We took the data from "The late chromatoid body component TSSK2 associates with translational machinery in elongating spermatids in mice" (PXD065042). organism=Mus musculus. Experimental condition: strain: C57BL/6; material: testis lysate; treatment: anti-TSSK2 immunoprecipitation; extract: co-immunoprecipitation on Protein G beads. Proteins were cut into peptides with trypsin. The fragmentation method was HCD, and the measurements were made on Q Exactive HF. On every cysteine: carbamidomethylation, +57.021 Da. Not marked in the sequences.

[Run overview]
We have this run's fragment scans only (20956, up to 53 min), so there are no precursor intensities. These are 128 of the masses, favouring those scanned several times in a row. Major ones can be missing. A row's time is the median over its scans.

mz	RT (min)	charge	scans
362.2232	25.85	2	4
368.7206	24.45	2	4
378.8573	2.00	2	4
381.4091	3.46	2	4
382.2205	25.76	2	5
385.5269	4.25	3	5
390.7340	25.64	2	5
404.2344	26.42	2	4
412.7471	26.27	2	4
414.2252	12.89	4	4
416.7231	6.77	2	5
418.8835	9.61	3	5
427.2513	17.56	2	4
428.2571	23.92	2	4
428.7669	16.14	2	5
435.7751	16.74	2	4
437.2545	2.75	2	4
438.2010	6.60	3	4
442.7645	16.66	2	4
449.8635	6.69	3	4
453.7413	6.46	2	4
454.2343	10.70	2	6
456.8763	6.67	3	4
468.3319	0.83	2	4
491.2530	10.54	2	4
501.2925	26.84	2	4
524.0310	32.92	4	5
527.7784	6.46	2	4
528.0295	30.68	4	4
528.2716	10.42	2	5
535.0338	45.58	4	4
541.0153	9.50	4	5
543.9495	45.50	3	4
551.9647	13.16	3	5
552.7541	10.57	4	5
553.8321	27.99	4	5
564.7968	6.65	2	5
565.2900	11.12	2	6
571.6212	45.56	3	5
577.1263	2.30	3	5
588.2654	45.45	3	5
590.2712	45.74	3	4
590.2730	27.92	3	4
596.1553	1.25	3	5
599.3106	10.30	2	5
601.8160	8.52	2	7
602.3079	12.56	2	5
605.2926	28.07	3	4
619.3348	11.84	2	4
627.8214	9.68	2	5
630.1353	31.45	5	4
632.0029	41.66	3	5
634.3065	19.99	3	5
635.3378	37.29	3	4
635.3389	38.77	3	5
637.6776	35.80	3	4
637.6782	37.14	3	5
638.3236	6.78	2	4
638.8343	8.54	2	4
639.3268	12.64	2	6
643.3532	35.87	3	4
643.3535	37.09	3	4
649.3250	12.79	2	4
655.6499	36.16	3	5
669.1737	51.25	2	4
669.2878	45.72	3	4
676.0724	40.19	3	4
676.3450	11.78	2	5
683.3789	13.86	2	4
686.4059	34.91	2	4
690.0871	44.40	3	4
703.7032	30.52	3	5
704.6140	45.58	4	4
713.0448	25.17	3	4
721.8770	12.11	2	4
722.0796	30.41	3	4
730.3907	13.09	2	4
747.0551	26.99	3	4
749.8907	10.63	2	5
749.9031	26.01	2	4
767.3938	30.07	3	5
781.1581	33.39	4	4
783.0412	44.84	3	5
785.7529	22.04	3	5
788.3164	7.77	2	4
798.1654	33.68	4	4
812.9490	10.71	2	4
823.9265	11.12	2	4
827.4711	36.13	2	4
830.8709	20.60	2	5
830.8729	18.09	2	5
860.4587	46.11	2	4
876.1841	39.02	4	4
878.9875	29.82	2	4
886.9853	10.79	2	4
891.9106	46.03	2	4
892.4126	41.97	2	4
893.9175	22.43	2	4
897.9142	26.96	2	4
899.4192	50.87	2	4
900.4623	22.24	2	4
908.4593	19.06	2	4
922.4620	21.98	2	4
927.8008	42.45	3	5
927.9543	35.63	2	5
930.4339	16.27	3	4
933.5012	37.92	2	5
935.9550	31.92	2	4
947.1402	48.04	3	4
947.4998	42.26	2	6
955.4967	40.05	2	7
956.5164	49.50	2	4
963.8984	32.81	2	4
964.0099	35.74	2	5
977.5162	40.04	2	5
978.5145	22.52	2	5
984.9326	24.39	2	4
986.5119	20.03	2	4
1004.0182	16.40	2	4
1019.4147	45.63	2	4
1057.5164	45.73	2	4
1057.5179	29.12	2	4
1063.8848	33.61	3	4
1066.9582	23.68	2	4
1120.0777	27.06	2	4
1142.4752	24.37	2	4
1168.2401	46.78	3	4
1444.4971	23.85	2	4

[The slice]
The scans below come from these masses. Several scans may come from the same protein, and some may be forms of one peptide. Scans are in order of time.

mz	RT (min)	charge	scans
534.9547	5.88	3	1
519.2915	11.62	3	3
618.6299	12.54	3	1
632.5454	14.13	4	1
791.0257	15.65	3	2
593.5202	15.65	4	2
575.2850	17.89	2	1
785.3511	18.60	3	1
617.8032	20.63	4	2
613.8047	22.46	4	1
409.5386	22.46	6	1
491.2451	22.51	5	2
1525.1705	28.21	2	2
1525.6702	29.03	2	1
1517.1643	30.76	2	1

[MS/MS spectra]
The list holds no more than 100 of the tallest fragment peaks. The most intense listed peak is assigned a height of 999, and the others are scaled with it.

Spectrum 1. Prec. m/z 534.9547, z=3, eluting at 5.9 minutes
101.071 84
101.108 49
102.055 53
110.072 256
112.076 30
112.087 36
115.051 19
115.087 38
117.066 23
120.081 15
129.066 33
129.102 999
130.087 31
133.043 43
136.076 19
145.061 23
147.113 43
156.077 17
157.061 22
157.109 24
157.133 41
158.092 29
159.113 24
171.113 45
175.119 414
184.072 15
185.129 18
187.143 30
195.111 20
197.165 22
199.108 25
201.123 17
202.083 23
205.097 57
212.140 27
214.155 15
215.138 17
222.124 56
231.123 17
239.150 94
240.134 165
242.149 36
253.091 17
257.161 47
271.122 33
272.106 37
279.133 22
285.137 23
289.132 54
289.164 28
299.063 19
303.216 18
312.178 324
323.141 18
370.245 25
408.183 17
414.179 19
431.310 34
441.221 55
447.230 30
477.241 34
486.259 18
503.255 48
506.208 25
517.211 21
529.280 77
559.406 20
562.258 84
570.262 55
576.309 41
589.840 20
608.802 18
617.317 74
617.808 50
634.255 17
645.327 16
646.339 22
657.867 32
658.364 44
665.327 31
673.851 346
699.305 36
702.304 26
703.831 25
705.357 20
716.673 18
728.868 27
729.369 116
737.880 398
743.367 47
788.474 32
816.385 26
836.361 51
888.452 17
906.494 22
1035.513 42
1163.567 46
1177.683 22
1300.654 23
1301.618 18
Ion assignments: {"y1": 175.119, "y2": 312.178, "y3": 441.221, "y4": 570.262, "y5": 699.305, "y6": 836.361, "y10++": 673.851, "y11++": 737.880, "b2": 257.161, "b3": 370.245, "b10++": 646.339, "y1-H2O": 157.109, "y1-NH3": 158.092, "y11-H2O++": 728.868, "y11-NH3++": 729.369, "b2-H2O": 239.150, "b2-NH3": 240.134, "b2-H2O++": 120.081, "a1": 101.108, "precursor-NH3+++": 529.280, "QI-CO internal": 214.155, "QI internal": 242.149, "Q immonium": 101.071, "E immonium": 102.055, "H immonium": 110.072, "R-NH3 immonium": 112.087}
Top hit: KQIQLRHEEEHR
ID confidence: 99%
Also possible: none

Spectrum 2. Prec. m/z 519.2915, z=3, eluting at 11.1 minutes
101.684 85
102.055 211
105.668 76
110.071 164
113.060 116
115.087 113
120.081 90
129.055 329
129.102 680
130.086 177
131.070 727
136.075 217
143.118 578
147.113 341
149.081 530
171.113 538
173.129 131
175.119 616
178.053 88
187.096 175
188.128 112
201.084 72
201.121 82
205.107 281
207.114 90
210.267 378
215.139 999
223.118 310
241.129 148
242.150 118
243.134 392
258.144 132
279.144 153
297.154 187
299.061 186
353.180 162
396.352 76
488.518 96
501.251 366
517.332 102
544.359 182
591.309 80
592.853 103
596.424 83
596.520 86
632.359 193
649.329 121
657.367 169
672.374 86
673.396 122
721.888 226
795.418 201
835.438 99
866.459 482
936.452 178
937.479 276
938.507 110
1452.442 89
Ion assignments: {"y1": 175.119, "y4": 544.359, "y5": 673.396, "y9++": 592.853, "y10++": 657.367, "y11++": 721.888, "b2": 243.134, "a2": 215.139, "E immonium": 102.055}
Top hit: LEELRNQELQKR
ID confidence: 99%
Also possible: none
Another precursor seems to contribute: VAAYDKLEK/2 at m/z 518.79, with y1 147.113, b2 171.113, b3 242.150, y4 517.332, y5 632.359, y7 866.459

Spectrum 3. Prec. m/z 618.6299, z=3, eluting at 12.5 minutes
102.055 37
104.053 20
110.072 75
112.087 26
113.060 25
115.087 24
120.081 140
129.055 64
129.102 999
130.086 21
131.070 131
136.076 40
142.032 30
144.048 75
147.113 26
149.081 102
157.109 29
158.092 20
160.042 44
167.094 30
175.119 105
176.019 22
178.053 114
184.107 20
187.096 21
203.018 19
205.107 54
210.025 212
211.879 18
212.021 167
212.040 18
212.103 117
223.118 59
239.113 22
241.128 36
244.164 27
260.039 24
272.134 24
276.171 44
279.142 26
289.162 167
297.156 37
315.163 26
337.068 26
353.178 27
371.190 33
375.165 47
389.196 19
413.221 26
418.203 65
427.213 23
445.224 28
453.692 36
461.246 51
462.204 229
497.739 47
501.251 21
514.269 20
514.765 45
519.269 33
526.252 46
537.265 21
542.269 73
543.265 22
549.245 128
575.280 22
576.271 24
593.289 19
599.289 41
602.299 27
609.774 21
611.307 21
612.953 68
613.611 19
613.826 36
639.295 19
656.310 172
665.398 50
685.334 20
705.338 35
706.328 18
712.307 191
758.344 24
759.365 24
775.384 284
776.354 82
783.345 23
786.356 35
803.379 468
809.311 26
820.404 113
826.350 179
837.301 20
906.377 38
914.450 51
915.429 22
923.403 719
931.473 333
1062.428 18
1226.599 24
Ion assignments: {"y1": 175.119, "y2": 289.162, "y3": 418.203, "y4": 549.245, "y5": 712.307, "y6": 826.350, "y7": 923.403, "y7++": 462.204, "y8++": 526.252, "b3": 413.221, "b4": 542.269, "b5": 599.289, "b6": 656.310, "b7": 803.379, "b8": 931.473, "b9++": 514.765, "y1-H2O": 157.109, "y1-NH3": 158.092, "y2-NH3": 272.134, "y7-NH3": 906.377, "y7-NH3++": 453.692, "y13-H2O++": 776.354, "b7-NH3": 786.356, "b8-NH3": 914.450, "a4": 514.269, "a7": 775.384, "precursor-NH3+++": 612.953, "PN-CO internal": 184.107, "PN internal": 212.103, "FK internal": 276.171, "PNY internal": 375.165, "E immonium": 102.055, "M immonium": 104.053, "R-NH3 immonium": 112.087, "F immonium": 120.081, "Y immonium": 136.076}
Top hit: RQQEGGFKPNYMENR
ID confidence: 99%
Also possible: none

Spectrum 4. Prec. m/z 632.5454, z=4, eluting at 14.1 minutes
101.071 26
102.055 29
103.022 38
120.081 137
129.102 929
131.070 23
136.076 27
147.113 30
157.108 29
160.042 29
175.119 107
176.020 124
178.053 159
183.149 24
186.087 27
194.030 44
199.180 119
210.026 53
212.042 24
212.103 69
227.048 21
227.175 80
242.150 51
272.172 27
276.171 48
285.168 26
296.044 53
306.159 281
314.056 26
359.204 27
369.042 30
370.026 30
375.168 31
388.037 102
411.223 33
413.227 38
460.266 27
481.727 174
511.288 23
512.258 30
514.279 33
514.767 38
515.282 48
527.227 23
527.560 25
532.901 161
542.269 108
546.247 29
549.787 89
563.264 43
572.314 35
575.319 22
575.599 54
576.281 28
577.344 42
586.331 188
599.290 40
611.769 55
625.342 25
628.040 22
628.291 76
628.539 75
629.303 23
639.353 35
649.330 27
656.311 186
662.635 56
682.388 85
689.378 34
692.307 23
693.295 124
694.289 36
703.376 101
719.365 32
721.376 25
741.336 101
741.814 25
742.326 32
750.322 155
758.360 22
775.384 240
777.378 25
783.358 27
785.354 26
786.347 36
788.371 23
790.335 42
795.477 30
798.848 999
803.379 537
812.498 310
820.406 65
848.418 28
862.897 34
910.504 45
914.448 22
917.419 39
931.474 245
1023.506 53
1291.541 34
Against scan 3, the neutral mass is about 673.28 Da heavier. Recurring here: scan 3's b3, b4, b5, b6, b7, b8, b9++ and y1. Moved by the same mass, divided by the ion's charge: that scan's y7++ to 798.848 (y12++ here), y8++ to 862.897 (y13++ here).
Ion assignments: {"y1": 175.119, "y2": 306.159, "y4": 563.264, "y5": 692.307, "y7++": 481.727, "y8++": 546.247, "y9++": 611.769, "y10++": 693.295, "y11++": 750.322, "y12++": 798.848, "y12+++": 532.901, "y13++": 862.897, "y13+++": 575.599, "y16+++": 662.635, "b2": 285.168, "b3": 413.227, "b4": 542.269, "b5": 599.290, "b6": 656.311, "b7": 803.379, "b8": 931.474, "b9++": 514.767, "b13++": 783.358, "b18+++": 741.336, "y1-H2O": 157.108, "y11-NH3++": 741.814, "y12-NH3++": 790.335, "b7-NH3": 786.347, "b8-NH3": 914.448, "a7": 775.384, "precursor-H2O++++": 628.040, "precursor-NH3++++": 628.291, "PN internal": 212.103, "FK internal": 276.171, "PNY internal": 375.168, "Q immonium": 101.071, "E immonium": 102.055, "F immonium": 120.081, "Y immonium": 136.076, "precursor-NH3++++ isotope": 628.539}
Top hit: RQQEGGFKPNYMENREQEMR
ID confidence: 99%
Also possible: none

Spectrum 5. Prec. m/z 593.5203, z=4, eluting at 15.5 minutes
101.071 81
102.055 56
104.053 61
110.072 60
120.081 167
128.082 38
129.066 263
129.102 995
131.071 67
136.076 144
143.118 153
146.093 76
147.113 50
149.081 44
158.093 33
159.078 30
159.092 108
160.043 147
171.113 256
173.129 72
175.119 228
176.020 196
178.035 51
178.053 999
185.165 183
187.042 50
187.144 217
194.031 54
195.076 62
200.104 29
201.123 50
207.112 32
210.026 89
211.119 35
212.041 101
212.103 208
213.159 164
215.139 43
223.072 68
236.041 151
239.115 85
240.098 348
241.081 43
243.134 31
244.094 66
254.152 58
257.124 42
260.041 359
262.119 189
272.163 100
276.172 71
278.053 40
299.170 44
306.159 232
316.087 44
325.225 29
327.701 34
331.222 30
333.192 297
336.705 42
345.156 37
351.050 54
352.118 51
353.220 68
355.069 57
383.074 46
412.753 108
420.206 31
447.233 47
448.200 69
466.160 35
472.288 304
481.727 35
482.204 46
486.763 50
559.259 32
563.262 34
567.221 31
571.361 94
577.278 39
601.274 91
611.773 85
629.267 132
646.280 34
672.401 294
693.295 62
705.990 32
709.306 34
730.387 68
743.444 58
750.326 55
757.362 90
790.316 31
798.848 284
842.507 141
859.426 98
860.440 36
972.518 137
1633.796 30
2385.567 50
Relative to scan 4, this peptide measures about 156.10 Da lighter. Recurring here: scan 4's y1, y2, y4, y7++, y9++, y10++, y11++ and y12++. Moved by the same mass: that scan's b3 to 257.124 (b2 here).
Ion assignments: {"y1": 175.119, "y2": 306.159, "y4": 563.262, "y7++": 481.727, "y9++": 611.773, "y10++": 693.295, "y11++": 750.326, "y12++": 798.848, "b2": 257.124, "b16+++": 646.280, "y1-NH3": 158.093, "b2-H2O": 239.115, "b2-NH3": 240.098, "b5-H2O": 482.204, "b6-H2O": 629.267, "b7-H2O": 757.362, "a1": 101.071, "EGG internal": 244.094, "GGF internal": 262.119, "GFK internal": 333.192, "E immonium": 102.055, "M immonium": 104.053, "F immonium": 120.081, "Y immonium": 136.076}
Top hit: QQEGGFKPNYMENREQEMR
ID confidence: 99%
Also possible: none

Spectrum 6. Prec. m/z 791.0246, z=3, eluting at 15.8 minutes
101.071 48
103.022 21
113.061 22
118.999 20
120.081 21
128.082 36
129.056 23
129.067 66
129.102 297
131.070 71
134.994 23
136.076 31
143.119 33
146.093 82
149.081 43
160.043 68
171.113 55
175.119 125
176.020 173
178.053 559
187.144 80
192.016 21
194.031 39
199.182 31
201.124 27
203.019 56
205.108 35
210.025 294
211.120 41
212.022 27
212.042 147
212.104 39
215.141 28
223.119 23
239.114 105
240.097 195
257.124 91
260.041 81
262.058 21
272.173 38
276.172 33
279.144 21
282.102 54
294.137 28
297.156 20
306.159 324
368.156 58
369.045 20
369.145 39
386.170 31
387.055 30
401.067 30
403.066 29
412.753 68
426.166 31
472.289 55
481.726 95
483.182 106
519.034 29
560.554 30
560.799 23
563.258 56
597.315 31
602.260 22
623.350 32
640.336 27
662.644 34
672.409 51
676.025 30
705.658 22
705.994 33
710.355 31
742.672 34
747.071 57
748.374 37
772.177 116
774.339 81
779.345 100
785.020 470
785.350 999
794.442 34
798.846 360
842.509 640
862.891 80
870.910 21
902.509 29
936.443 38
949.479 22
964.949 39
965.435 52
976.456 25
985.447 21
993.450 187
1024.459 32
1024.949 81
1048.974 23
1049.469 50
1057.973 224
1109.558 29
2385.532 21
Same neutral mass as scan 5, in a different charge state and at about the same time. Shared peaks include scan 5's b2, y1, y2, y4, y7++ and y12++.
Ion assignments: {"y1": 175.119, "y2": 306.159, "y4": 563.258, "y7++": 481.726, "y12++": 798.846, "y13++": 862.891, "y15++": 964.949, "y16++": 993.450, "y17++": 1057.973, "b2": 257.124, "b3": 386.170, "y17-H2O++": 1048.974, "y17-NH3++": 1049.469, "b2-H2O": 239.114, "b2-NH3": 240.097, "b3-H2O": 368.156, "b3-NH3": 369.145, "b4-NH3": 426.166, "b5-NH3": 483.182, "b17-H2O++": 1024.459, "b17-NH3++": 1024.949, "a1": 101.071, "precursor-H2O+++": 785.020, "precursor-NH3+++": 785.350, "PN internal": 212.104, "FK internal": 276.172, "F immonium": 120.081, "Y immonium": 136.076}
Top hit: QQEGGFKPNYMENREQEMR
ID confidence: 99%
Also possible: none

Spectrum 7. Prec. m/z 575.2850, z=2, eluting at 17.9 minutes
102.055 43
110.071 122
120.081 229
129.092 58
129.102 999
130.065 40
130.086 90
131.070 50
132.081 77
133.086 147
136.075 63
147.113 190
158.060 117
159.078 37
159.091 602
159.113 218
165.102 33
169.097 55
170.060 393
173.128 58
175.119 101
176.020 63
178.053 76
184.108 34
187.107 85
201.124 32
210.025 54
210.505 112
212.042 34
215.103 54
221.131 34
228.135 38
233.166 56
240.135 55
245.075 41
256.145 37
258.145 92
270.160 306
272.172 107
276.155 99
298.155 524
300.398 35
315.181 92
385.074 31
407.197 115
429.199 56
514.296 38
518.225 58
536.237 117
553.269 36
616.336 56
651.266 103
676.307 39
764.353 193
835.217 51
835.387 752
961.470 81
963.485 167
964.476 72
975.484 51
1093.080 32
Ion assignments: {"y1": 147.113, "y2": 276.155, "y3": 407.197, "y4": 536.237, "y5": 651.266, "y6": 764.353, "y7": 835.387, "y8": 963.485, "b2": 315.181, "y1-H2O": 129.102, "y1-NH3": 130.086, "y2-H2O": 258.145, "y4-H2O": 518.225, "b2-NH3": 298.155, "b7-NH3++": 429.199, "DE internal": 245.075, "E immonium": 102.055, "W immonium": 159.091}
Top hit: WKALDEMEK
ID confidence: 99%
Also possible: none

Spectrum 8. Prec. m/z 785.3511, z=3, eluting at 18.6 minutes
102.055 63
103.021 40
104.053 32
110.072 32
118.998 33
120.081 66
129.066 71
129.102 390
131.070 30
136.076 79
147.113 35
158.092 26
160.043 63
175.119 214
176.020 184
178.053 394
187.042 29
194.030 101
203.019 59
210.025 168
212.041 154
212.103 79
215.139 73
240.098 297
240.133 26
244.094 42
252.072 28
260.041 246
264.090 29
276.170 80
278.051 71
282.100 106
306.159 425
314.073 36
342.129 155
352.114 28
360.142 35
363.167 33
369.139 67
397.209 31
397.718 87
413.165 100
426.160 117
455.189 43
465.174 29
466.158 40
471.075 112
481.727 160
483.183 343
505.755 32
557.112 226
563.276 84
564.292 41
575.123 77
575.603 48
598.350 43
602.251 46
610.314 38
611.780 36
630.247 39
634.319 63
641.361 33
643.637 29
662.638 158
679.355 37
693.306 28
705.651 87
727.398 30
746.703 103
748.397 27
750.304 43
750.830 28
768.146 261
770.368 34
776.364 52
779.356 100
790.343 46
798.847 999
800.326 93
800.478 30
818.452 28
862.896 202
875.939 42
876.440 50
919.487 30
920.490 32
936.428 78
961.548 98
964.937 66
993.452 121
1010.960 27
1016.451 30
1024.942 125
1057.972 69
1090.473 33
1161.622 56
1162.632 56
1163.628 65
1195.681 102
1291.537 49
Compared with scan 6, the neutral mass is about 17.02 Da lighter. Shared peaks include that scan's y1, y2, y7++, y12++, y13++, y15++, y16++ and y17++. Moved by the same mass: that scan's b2 to 240.098.
Ion assignments: {"y1": 175.119, "y2": 306.159, "y7++": 481.727, "y10++": 693.306, "y12++": 798.847, "y13++": 862.896, "y14++": 936.428, "y15++": 964.937, "y16++": 993.452, "y16+++": 662.638, "y17++": 1057.972, "y17+++": 705.651, "b2": 240.098, "b3": 369.139, "b4": 426.160, "b5": 483.183, "b6": 630.247, "b17++": 1024.942, "y1-NH3": 158.092, "b3-NH3": 352.114, "b5-H2O": 465.174, "b5-NH3": 466.158, "a2": 212.103, "a5": 455.189, "EN internal": 244.094, "FK internal": 276.170, "E immonium": 102.055, "M immonium": 104.053, "F immonium": 120.081, "Y immonium": 136.076}
Top hit: (-17.03)-QQEGGFKPNYMENREQEMR
ID confidence: 99%
Also possible: none

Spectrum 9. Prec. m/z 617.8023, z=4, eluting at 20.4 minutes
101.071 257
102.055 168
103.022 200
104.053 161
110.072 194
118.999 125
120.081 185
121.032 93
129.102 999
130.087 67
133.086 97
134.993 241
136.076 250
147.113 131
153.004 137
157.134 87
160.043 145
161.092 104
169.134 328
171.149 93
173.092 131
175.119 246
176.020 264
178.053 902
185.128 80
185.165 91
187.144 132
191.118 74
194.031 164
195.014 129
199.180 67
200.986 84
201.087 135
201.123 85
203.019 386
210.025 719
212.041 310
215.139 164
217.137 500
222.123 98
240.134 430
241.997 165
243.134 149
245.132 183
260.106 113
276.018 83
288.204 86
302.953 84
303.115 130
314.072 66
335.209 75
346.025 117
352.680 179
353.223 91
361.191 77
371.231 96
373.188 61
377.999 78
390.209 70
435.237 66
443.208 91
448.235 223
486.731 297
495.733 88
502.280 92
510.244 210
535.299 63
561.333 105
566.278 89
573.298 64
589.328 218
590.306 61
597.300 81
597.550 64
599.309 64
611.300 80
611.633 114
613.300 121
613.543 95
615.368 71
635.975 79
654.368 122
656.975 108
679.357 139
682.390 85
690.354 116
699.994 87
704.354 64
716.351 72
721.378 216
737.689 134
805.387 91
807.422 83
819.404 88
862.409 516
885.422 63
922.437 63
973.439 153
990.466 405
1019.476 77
Ion assignments: {"y1": 175.119, "y3": 435.237, "y4": 566.278, "y5": 679.357, "y6": 807.422, "y13++": 819.404, "y16+++": 656.975, "y17+++": 699.994, "y18+++": 737.689, "b3": 371.231, "b18+++": 716.351, "y4-CH4SO": 502.280, "y5-CH4SO": 615.368, "b2-H2O": 240.134, "b3-H2O": 353.223, "a1": 102.055, "precursor-H2O++++": 613.300, "precursor-NH3++++": 613.543, "Q immonium": 101.071, "M immonium": 104.053, "H immonium": 110.072}
Top hit: EKLEAEMEAARHEHQLMLM(+15.99)R
ID confidence: 90%
Also possible: EKLEAEMEAARHEHQLM(+15.99)LMR - 10%
Same sequence; the site is what is uncertain.

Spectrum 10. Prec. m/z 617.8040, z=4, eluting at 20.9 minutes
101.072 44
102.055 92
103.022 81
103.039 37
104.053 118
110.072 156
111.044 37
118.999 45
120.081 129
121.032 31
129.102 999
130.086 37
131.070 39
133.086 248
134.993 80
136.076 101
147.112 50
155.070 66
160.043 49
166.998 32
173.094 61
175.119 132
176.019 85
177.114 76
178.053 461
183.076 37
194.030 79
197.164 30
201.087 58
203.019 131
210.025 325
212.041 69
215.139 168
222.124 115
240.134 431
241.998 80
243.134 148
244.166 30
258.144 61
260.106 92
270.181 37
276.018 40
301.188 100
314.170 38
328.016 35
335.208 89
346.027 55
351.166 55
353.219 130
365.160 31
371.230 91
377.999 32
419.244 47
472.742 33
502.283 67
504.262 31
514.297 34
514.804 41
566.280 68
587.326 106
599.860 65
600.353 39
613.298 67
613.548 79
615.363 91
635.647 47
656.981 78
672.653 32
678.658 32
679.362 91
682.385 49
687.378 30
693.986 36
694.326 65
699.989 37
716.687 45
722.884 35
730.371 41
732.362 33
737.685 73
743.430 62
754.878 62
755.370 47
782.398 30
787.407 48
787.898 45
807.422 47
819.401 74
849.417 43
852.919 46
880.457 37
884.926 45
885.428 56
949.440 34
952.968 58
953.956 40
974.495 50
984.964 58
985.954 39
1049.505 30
The same precursor as scan 9 and at about the same time. A modification may sit on another residue here, which would move the fragments between the two sites. Shared peaks include scan 9's y1, y4, y5, y6, y13++, y16+++, y17+++ and y18+++.
Ion assignments: {"y1": 175.119, "y3": 419.244, "y4": 566.280, "y5": 679.362, "y6": 807.422, "y7++": 472.742, "y12++": 754.878, "y13++": 819.401, "y14++": 884.926, "y15++": 949.440, "y16++": 984.964, "y16+++": 656.981, "y17+++": 699.989, "y18+++": 737.685, "b2": 258.144, "b3": 371.230, "y4-CH4SO": 502.283, "y5-CH4SO": 615.363, "y12-CH4SO++": 722.884, "y13-CH4SO++": 787.407, "y14-CH4SO++": 852.919, "y16-CH4SO++": 952.968, "b2-H2O": 240.134, "b3-H2O": 353.219, "b3-H2O++": 177.114, "a1": 102.055, "precursor-H2O++++": 613.298, "precursor-NH3++++": 613.548, "LEA internal": 314.170, "Q immonium": 101.072, "M immonium": 104.053, "H immonium": 110.072, "y14++ isotope": 885.428}
Top hit: EKLEAEMEAARHEHQLM(+15.99)LMR
ID confidence: 95%
Also possible: EKLEAEMEAARHEHQLMLM(+15.99)R - 5%
Same sequence; the site is what is uncertain.

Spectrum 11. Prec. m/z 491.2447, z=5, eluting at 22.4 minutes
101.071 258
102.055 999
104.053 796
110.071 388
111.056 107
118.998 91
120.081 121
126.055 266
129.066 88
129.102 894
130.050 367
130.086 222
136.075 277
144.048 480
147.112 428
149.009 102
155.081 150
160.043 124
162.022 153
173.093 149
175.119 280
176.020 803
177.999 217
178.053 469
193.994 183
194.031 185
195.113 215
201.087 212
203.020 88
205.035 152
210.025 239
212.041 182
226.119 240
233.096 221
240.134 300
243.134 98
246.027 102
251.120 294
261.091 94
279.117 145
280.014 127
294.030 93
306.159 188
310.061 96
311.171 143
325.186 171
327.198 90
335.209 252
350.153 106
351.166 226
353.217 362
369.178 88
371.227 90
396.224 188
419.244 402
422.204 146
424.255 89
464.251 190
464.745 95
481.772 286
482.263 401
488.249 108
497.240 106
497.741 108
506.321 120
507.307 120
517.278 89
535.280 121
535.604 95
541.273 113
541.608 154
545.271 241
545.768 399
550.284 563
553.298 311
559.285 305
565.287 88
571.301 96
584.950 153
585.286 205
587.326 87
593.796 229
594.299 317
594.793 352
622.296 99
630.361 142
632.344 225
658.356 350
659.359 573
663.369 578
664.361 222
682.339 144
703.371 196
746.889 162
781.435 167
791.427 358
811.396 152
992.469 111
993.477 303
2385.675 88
Against scan 9, the neutral mass is about 15.99 Da lighter. The peaks in common include scan 9's b3 and y1. Shifted by that mass, divided by the ion's charge: that scan's y3 to 419.244, y4 to 550.284, y5 to 663.369, y6 to 791.427, y13++ to 811.396.
Ion assignments: {"y1": 175.119, "y2": 306.159, "y3": 419.244, "y4": 550.284, "y5": 663.369, "y6": 791.427, "y7++": 464.745, "y12++": 746.889, "y13++": 811.396, "y13+++": 541.273, "y14+++": 584.950, "b3": 371.227, "b5": 571.301, "b2-H2O": 240.134, "b3-H2O": 353.217, "b4-H2O": 482.263, "b5-H2O": 553.298, "b6-H2O": 682.339, "a1": 102.055, "Q immonium": 101.071, "M immonium": 104.053, "H immonium": 110.071, "y13+++ isotope": 541.608, "y14+++ isotope": 585.286}
Top hit: EKLEAEMEAARHEHQLMLMR
ID confidence: 99%
Also possible: none

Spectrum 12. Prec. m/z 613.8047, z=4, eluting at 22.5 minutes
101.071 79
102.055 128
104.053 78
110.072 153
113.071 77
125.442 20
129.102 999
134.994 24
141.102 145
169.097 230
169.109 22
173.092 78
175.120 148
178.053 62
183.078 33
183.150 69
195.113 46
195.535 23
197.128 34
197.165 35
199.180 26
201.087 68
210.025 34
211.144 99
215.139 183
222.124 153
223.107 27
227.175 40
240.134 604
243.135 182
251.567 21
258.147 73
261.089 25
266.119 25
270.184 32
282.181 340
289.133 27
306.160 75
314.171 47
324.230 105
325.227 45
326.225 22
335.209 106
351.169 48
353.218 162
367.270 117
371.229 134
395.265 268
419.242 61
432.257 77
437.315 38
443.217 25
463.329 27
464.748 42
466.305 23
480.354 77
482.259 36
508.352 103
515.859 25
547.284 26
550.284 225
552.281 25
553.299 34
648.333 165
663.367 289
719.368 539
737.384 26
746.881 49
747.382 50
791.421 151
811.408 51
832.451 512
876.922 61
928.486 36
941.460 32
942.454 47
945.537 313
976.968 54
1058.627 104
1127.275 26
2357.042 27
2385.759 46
Same neutral mass as scan 11, in a different charge state and at about the same time. The peaks in common include scan 11's y2, y3, y4, y5, y6, y7++, y12++ and y13++.
Ion assignments: {"y1": 175.120, "y2": 306.160, "y3": 419.242, "y4": 550.284, "y5": 663.367, "y6": 791.421, "y7": 928.486, "y7++": 464.748, "y12++": 746.881, "y13++": 811.408, "y14++": 876.922, "y15++": 941.460, "y16++": 976.968, "b2": 258.147, "b3": 371.229, "y2-NH3": 289.133, "b2-H2O": 240.134, "b3-H2O": 353.218, "b4-H2O": 482.259, "b5-H2O": 553.299, "a1": 102.055, "LEA internal": 314.171, "LEAE internal": 443.217, "Q immonium": 101.071, "M immonium": 104.053, "H immonium": 110.072, "y12++ isotope": 747.382}
Top hit: EKLEAEMEAARHEHQLMLMR
ID confidence: 99%
Also possible: none
Another precursor seems to contribute: APILIATDVASR/2 at m/z 613.86, with b2 169.097, b3 282.181, b4 395.265, y4 432.257, b5 508.352, y5 547.284, y6 648.333, y7 719.368, y8 832.451, y9 945.537, y10 1058.627

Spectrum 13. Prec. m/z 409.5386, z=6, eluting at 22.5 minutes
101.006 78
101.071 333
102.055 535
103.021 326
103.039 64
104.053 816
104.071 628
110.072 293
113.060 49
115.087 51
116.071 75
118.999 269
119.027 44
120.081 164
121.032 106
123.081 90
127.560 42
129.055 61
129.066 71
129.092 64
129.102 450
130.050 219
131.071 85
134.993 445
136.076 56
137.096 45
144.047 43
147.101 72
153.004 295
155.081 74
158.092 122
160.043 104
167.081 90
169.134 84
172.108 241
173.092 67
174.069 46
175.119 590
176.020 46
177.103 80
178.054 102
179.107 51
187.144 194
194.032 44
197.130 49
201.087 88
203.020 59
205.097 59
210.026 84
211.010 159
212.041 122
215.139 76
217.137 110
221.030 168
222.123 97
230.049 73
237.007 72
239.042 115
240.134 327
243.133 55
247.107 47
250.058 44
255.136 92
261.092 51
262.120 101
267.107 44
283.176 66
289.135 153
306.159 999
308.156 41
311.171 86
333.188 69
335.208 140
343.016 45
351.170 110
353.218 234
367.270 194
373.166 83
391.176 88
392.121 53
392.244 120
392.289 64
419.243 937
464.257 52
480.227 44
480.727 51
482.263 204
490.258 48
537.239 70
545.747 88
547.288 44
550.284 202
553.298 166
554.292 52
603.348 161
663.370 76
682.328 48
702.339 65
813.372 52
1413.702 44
The same neutral mass as scan 11, at another charge and at about the same time. The peaks in common include scan 11's y1, y2, y3, y4 and y5.
Ion assignments: {"y1": 175.119, "y2": 306.159, "y3": 419.243, "y4": 550.284, "y5": 663.370, "y1-NH3": 158.092, "y2-NH3": 289.135, "b2-H2O": 240.134, "b3-H2O": 353.218, "b4-H2O": 482.263, "b5-H2O": 553.298, "a1": 102.055, "Q immonium": 101.071, "M immonium": 104.053, "H immonium": 110.072}
Top hit: EKLEAEMEAARHEHQLMLMR
ID confidence: 90%
Also possible: none

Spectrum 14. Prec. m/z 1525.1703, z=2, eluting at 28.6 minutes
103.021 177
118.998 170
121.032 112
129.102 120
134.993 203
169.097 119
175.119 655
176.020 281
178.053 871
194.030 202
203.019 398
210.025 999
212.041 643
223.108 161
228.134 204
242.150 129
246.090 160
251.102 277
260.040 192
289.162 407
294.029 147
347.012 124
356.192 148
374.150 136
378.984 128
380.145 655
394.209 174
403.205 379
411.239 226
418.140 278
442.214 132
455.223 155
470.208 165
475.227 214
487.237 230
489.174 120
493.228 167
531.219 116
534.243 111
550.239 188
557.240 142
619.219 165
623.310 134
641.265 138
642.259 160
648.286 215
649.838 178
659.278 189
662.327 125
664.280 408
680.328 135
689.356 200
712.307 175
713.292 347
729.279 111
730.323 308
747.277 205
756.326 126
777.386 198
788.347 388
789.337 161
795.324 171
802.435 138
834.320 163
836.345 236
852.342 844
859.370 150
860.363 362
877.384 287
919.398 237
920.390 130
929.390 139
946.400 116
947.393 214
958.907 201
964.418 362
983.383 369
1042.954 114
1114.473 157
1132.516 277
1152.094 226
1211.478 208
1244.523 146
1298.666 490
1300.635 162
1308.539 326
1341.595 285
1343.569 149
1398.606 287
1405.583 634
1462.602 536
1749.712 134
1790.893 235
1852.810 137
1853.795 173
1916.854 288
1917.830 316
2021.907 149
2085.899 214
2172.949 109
Ion assignments: {"y1": 175.119, "y2": 289.162, "y3": 403.205, "y4": 534.243, "y5": 648.286, "y6": 795.324, "y7": 852.342, "y8": 983.383, "y10": 1211.478, "y11": 1308.539, "y12": 1405.583, "y13": 1462.602, "y18++": 958.907, "y20++": 1042.954, "b3": 242.150, "b4": 356.192, "b5": 487.237, "b7": 659.278, "b8": 730.323, "b9": 877.384, "b10": 964.418, "b12": 1132.516, "y7-CH4SO": 788.347, "y13-CH4SO": 1398.606, "y24-NH3++": 1244.523, "b5-NH3": 470.208, "b7-H2O": 641.265, "b7-NH3": 642.259, "b8-H2O": 712.307, "b8-NH3": 713.292, "b9-H2O": 859.370, "b9-NH3": 860.363, "b10-H2O": 946.400, "b10-NH3": 947.393, "PAPAG internal": 394.209, "NMGD internal": 418.140, "PAGTQ internal": 455.223}
Top hit: GAINMGDAFSPAPAGTQGPPPMMGM(+15.99)NMNNR selected as M+1
ID confidence: 60%
Also possible: GAINMGDAFSPAPAGTQGPPPMMGMNM(+15.99)NNR selected as M+1 - 35%
Same sequence; the site is what is uncertain.

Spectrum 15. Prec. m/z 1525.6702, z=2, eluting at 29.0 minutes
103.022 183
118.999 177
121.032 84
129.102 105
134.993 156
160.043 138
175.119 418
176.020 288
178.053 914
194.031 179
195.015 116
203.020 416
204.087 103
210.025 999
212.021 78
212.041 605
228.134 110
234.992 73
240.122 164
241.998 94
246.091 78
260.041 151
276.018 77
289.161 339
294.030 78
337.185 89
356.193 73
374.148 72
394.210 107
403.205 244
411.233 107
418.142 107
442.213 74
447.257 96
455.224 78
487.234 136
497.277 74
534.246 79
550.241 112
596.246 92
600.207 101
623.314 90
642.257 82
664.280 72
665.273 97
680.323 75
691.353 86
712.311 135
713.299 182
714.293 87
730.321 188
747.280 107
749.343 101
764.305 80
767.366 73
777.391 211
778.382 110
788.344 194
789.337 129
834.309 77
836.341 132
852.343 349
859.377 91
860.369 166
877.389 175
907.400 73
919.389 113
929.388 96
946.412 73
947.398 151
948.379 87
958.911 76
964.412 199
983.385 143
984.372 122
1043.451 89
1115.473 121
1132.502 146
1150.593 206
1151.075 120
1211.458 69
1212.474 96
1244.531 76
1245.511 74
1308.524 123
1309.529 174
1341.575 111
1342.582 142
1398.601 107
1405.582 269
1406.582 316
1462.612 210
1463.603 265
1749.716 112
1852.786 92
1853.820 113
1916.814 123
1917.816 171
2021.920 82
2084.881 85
Ion assignments: {"y1": 175.119, "y2": 289.161, "y3": 403.205, "y4": 550.241, "y5": 664.280, "y7": 852.343, "y8": 983.385, "y10": 1211.458, "y11": 1308.524, "y12": 1405.582, "y13": 1462.612, "y18": 1916.814, "y18++": 958.911, "y20": 2084.881, "b4": 356.193, "b5": 487.234, "b8": 730.321, "b9": 877.389, "b10": 964.412, "b12": 1132.502, "y7-CH4SO": 788.344, "y8-CH4SO": 919.389, "y12-CH4SO": 1341.575, "y13-CH4SO": 1398.601, "y24-NH3++": 1244.531, "b7-NH3": 642.257, "b8-H2O": 712.311, "b8-NH3": 713.299, "b9-H2O": 859.377, "b9-NH3": 860.369, "b10-H2O": 946.412, "b10-NH3": 947.398, "b11-H2O": 1043.451, "b12-NH3": 1115.473, "PAPA internal": 337.185, "PAPAG internal": 394.210, "PAGTQ internal": 455.224, "y11 isotope": 1309.529, "y12-CH4SO isotope": 1342.582, "y12 isotope": 1406.582, "y13 isotope": 1463.603, "y18 isotope": 1917.816}
Top hit: GAINMGDAFSPAPAGTQGPPPMMGMNM(+15.99)NNR selected as M+2
ID confidence: 80%
Also possible: GAINMGDAFSPAPAGTQ(+0.98)GPPPMMGMNM(+15.99)NNR selected as M+1 - 10%; GAINMGDAFSPAPAGTQGPPPMMGM(+15.99)NMNNR selected as M+2 - 5%

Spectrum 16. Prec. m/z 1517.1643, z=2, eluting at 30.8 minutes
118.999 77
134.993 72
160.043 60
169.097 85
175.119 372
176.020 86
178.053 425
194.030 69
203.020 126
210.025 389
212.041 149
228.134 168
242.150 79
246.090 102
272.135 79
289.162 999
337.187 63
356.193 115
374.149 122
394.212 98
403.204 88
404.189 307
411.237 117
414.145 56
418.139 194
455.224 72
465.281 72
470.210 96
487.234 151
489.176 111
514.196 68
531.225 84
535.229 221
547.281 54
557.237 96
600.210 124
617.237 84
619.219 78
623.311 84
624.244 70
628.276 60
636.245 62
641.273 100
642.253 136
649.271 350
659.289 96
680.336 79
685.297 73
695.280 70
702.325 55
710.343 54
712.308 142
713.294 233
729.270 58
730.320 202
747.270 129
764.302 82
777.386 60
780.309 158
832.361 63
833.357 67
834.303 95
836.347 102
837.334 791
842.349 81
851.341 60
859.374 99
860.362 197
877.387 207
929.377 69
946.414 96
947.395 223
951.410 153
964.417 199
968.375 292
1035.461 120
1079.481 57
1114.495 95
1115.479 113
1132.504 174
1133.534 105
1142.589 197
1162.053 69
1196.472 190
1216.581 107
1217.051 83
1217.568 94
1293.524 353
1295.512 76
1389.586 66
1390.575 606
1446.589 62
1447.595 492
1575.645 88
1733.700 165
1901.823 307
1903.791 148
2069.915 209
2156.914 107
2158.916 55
Ion assignments: {"y1": 175.119, "y2": 289.162, "y3": 404.189, "y4": 535.229, "y5": 649.271, "y6": 780.309, "y7": 837.334, "y8": 968.375, "y10": 1196.472, "y11": 1293.524, "y12": 1390.575, "y13": 1447.595, "y14": 1575.645, "y18": 1901.823, "y18++": 951.410, "y20": 2069.915, "y20++": 1035.461, "b3": 242.150, "b4": 356.193, "b5": 487.234, "b8": 730.320, "b9": 877.387, "b10": 964.417, "b12": 1132.504, "y2-NH3": 272.135, "b5-NH3": 470.210, "b7-H2O": 641.273, "b7-NH3": 642.253, "b8-H2O": 712.308, "b8-NH3": 713.294, "b9-H2O": 859.374, "b9-NH3": 860.362, "b10-H2O": 946.414, "b10-NH3": 947.395, "b12-H2O": 1114.495, "b12-NH3": 1115.479, "a8": 702.325, "PA internal": 169.097, "IN internal": 228.134, "NM internal": 246.090, "PAPA internal": 337.187, "NMGD internal": 418.139, "PAGTQ internal": 455.224}
Top hit: GAINMGDAFSPAPAGTQGPPPMMGMNMN(+0.98)NR
ID confidence: 95%
Also possible: none

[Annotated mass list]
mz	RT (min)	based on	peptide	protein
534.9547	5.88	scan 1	KQIQLRHEEEHR	Pspc1
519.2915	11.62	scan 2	LEELRNQELQKR	Pspc1
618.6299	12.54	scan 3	RQQEGGFKPNYMENR	Pspc1
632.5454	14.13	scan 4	RQQEGGFKPNYMENREQEMR	Pspc1
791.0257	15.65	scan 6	QQEGGFKPNYMENREQEMR	Pspc1
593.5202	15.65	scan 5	QQEGGFKPNYMENREQEMR	Pspc1
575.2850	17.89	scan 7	WKALDEMEK	Pspc1
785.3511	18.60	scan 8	(-17.03)-QQEGGFKPNYMENREQEMR	Pspc1
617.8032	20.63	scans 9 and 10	EKLEAEMEAARHEHQLM(+15.99)LMR (site uncertain)	Pspc1
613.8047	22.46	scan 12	EKLEAEMEAARHEHQLMLMR	Pspc1
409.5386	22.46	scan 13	EKLEAEMEAARHEHQLMLMR	Pspc1
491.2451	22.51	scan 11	EKLEAEMEAARHEHQLMLMR	Pspc1
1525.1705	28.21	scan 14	GAINMGDAFSPAPAGTQGPPPMMGM(+15.99)NMNNR selected as M+1 (site uncertain)	Pspc1
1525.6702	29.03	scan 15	GAINMGDAFSPAPAGTQGPPPMMGMNM(+15.99)NNR selected as M+2 (modification uncertain)	Pspc1
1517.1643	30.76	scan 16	GAINMGDAFSPAPAGTQGPPPMMGMNMN(+0.98)NR	Pspc1

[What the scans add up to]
- Scans 1, 2, 3, 4, 5, 6, 7, 8, 9, 10, 11, 12, 13, 14, 15 and 16: 8 peptides of Paraspeckle component 1 (Pspc1, Q8R326). These scans cover residues 278-286, 301-320, 333-356, 373-392 and 400-429 of its 523 residues.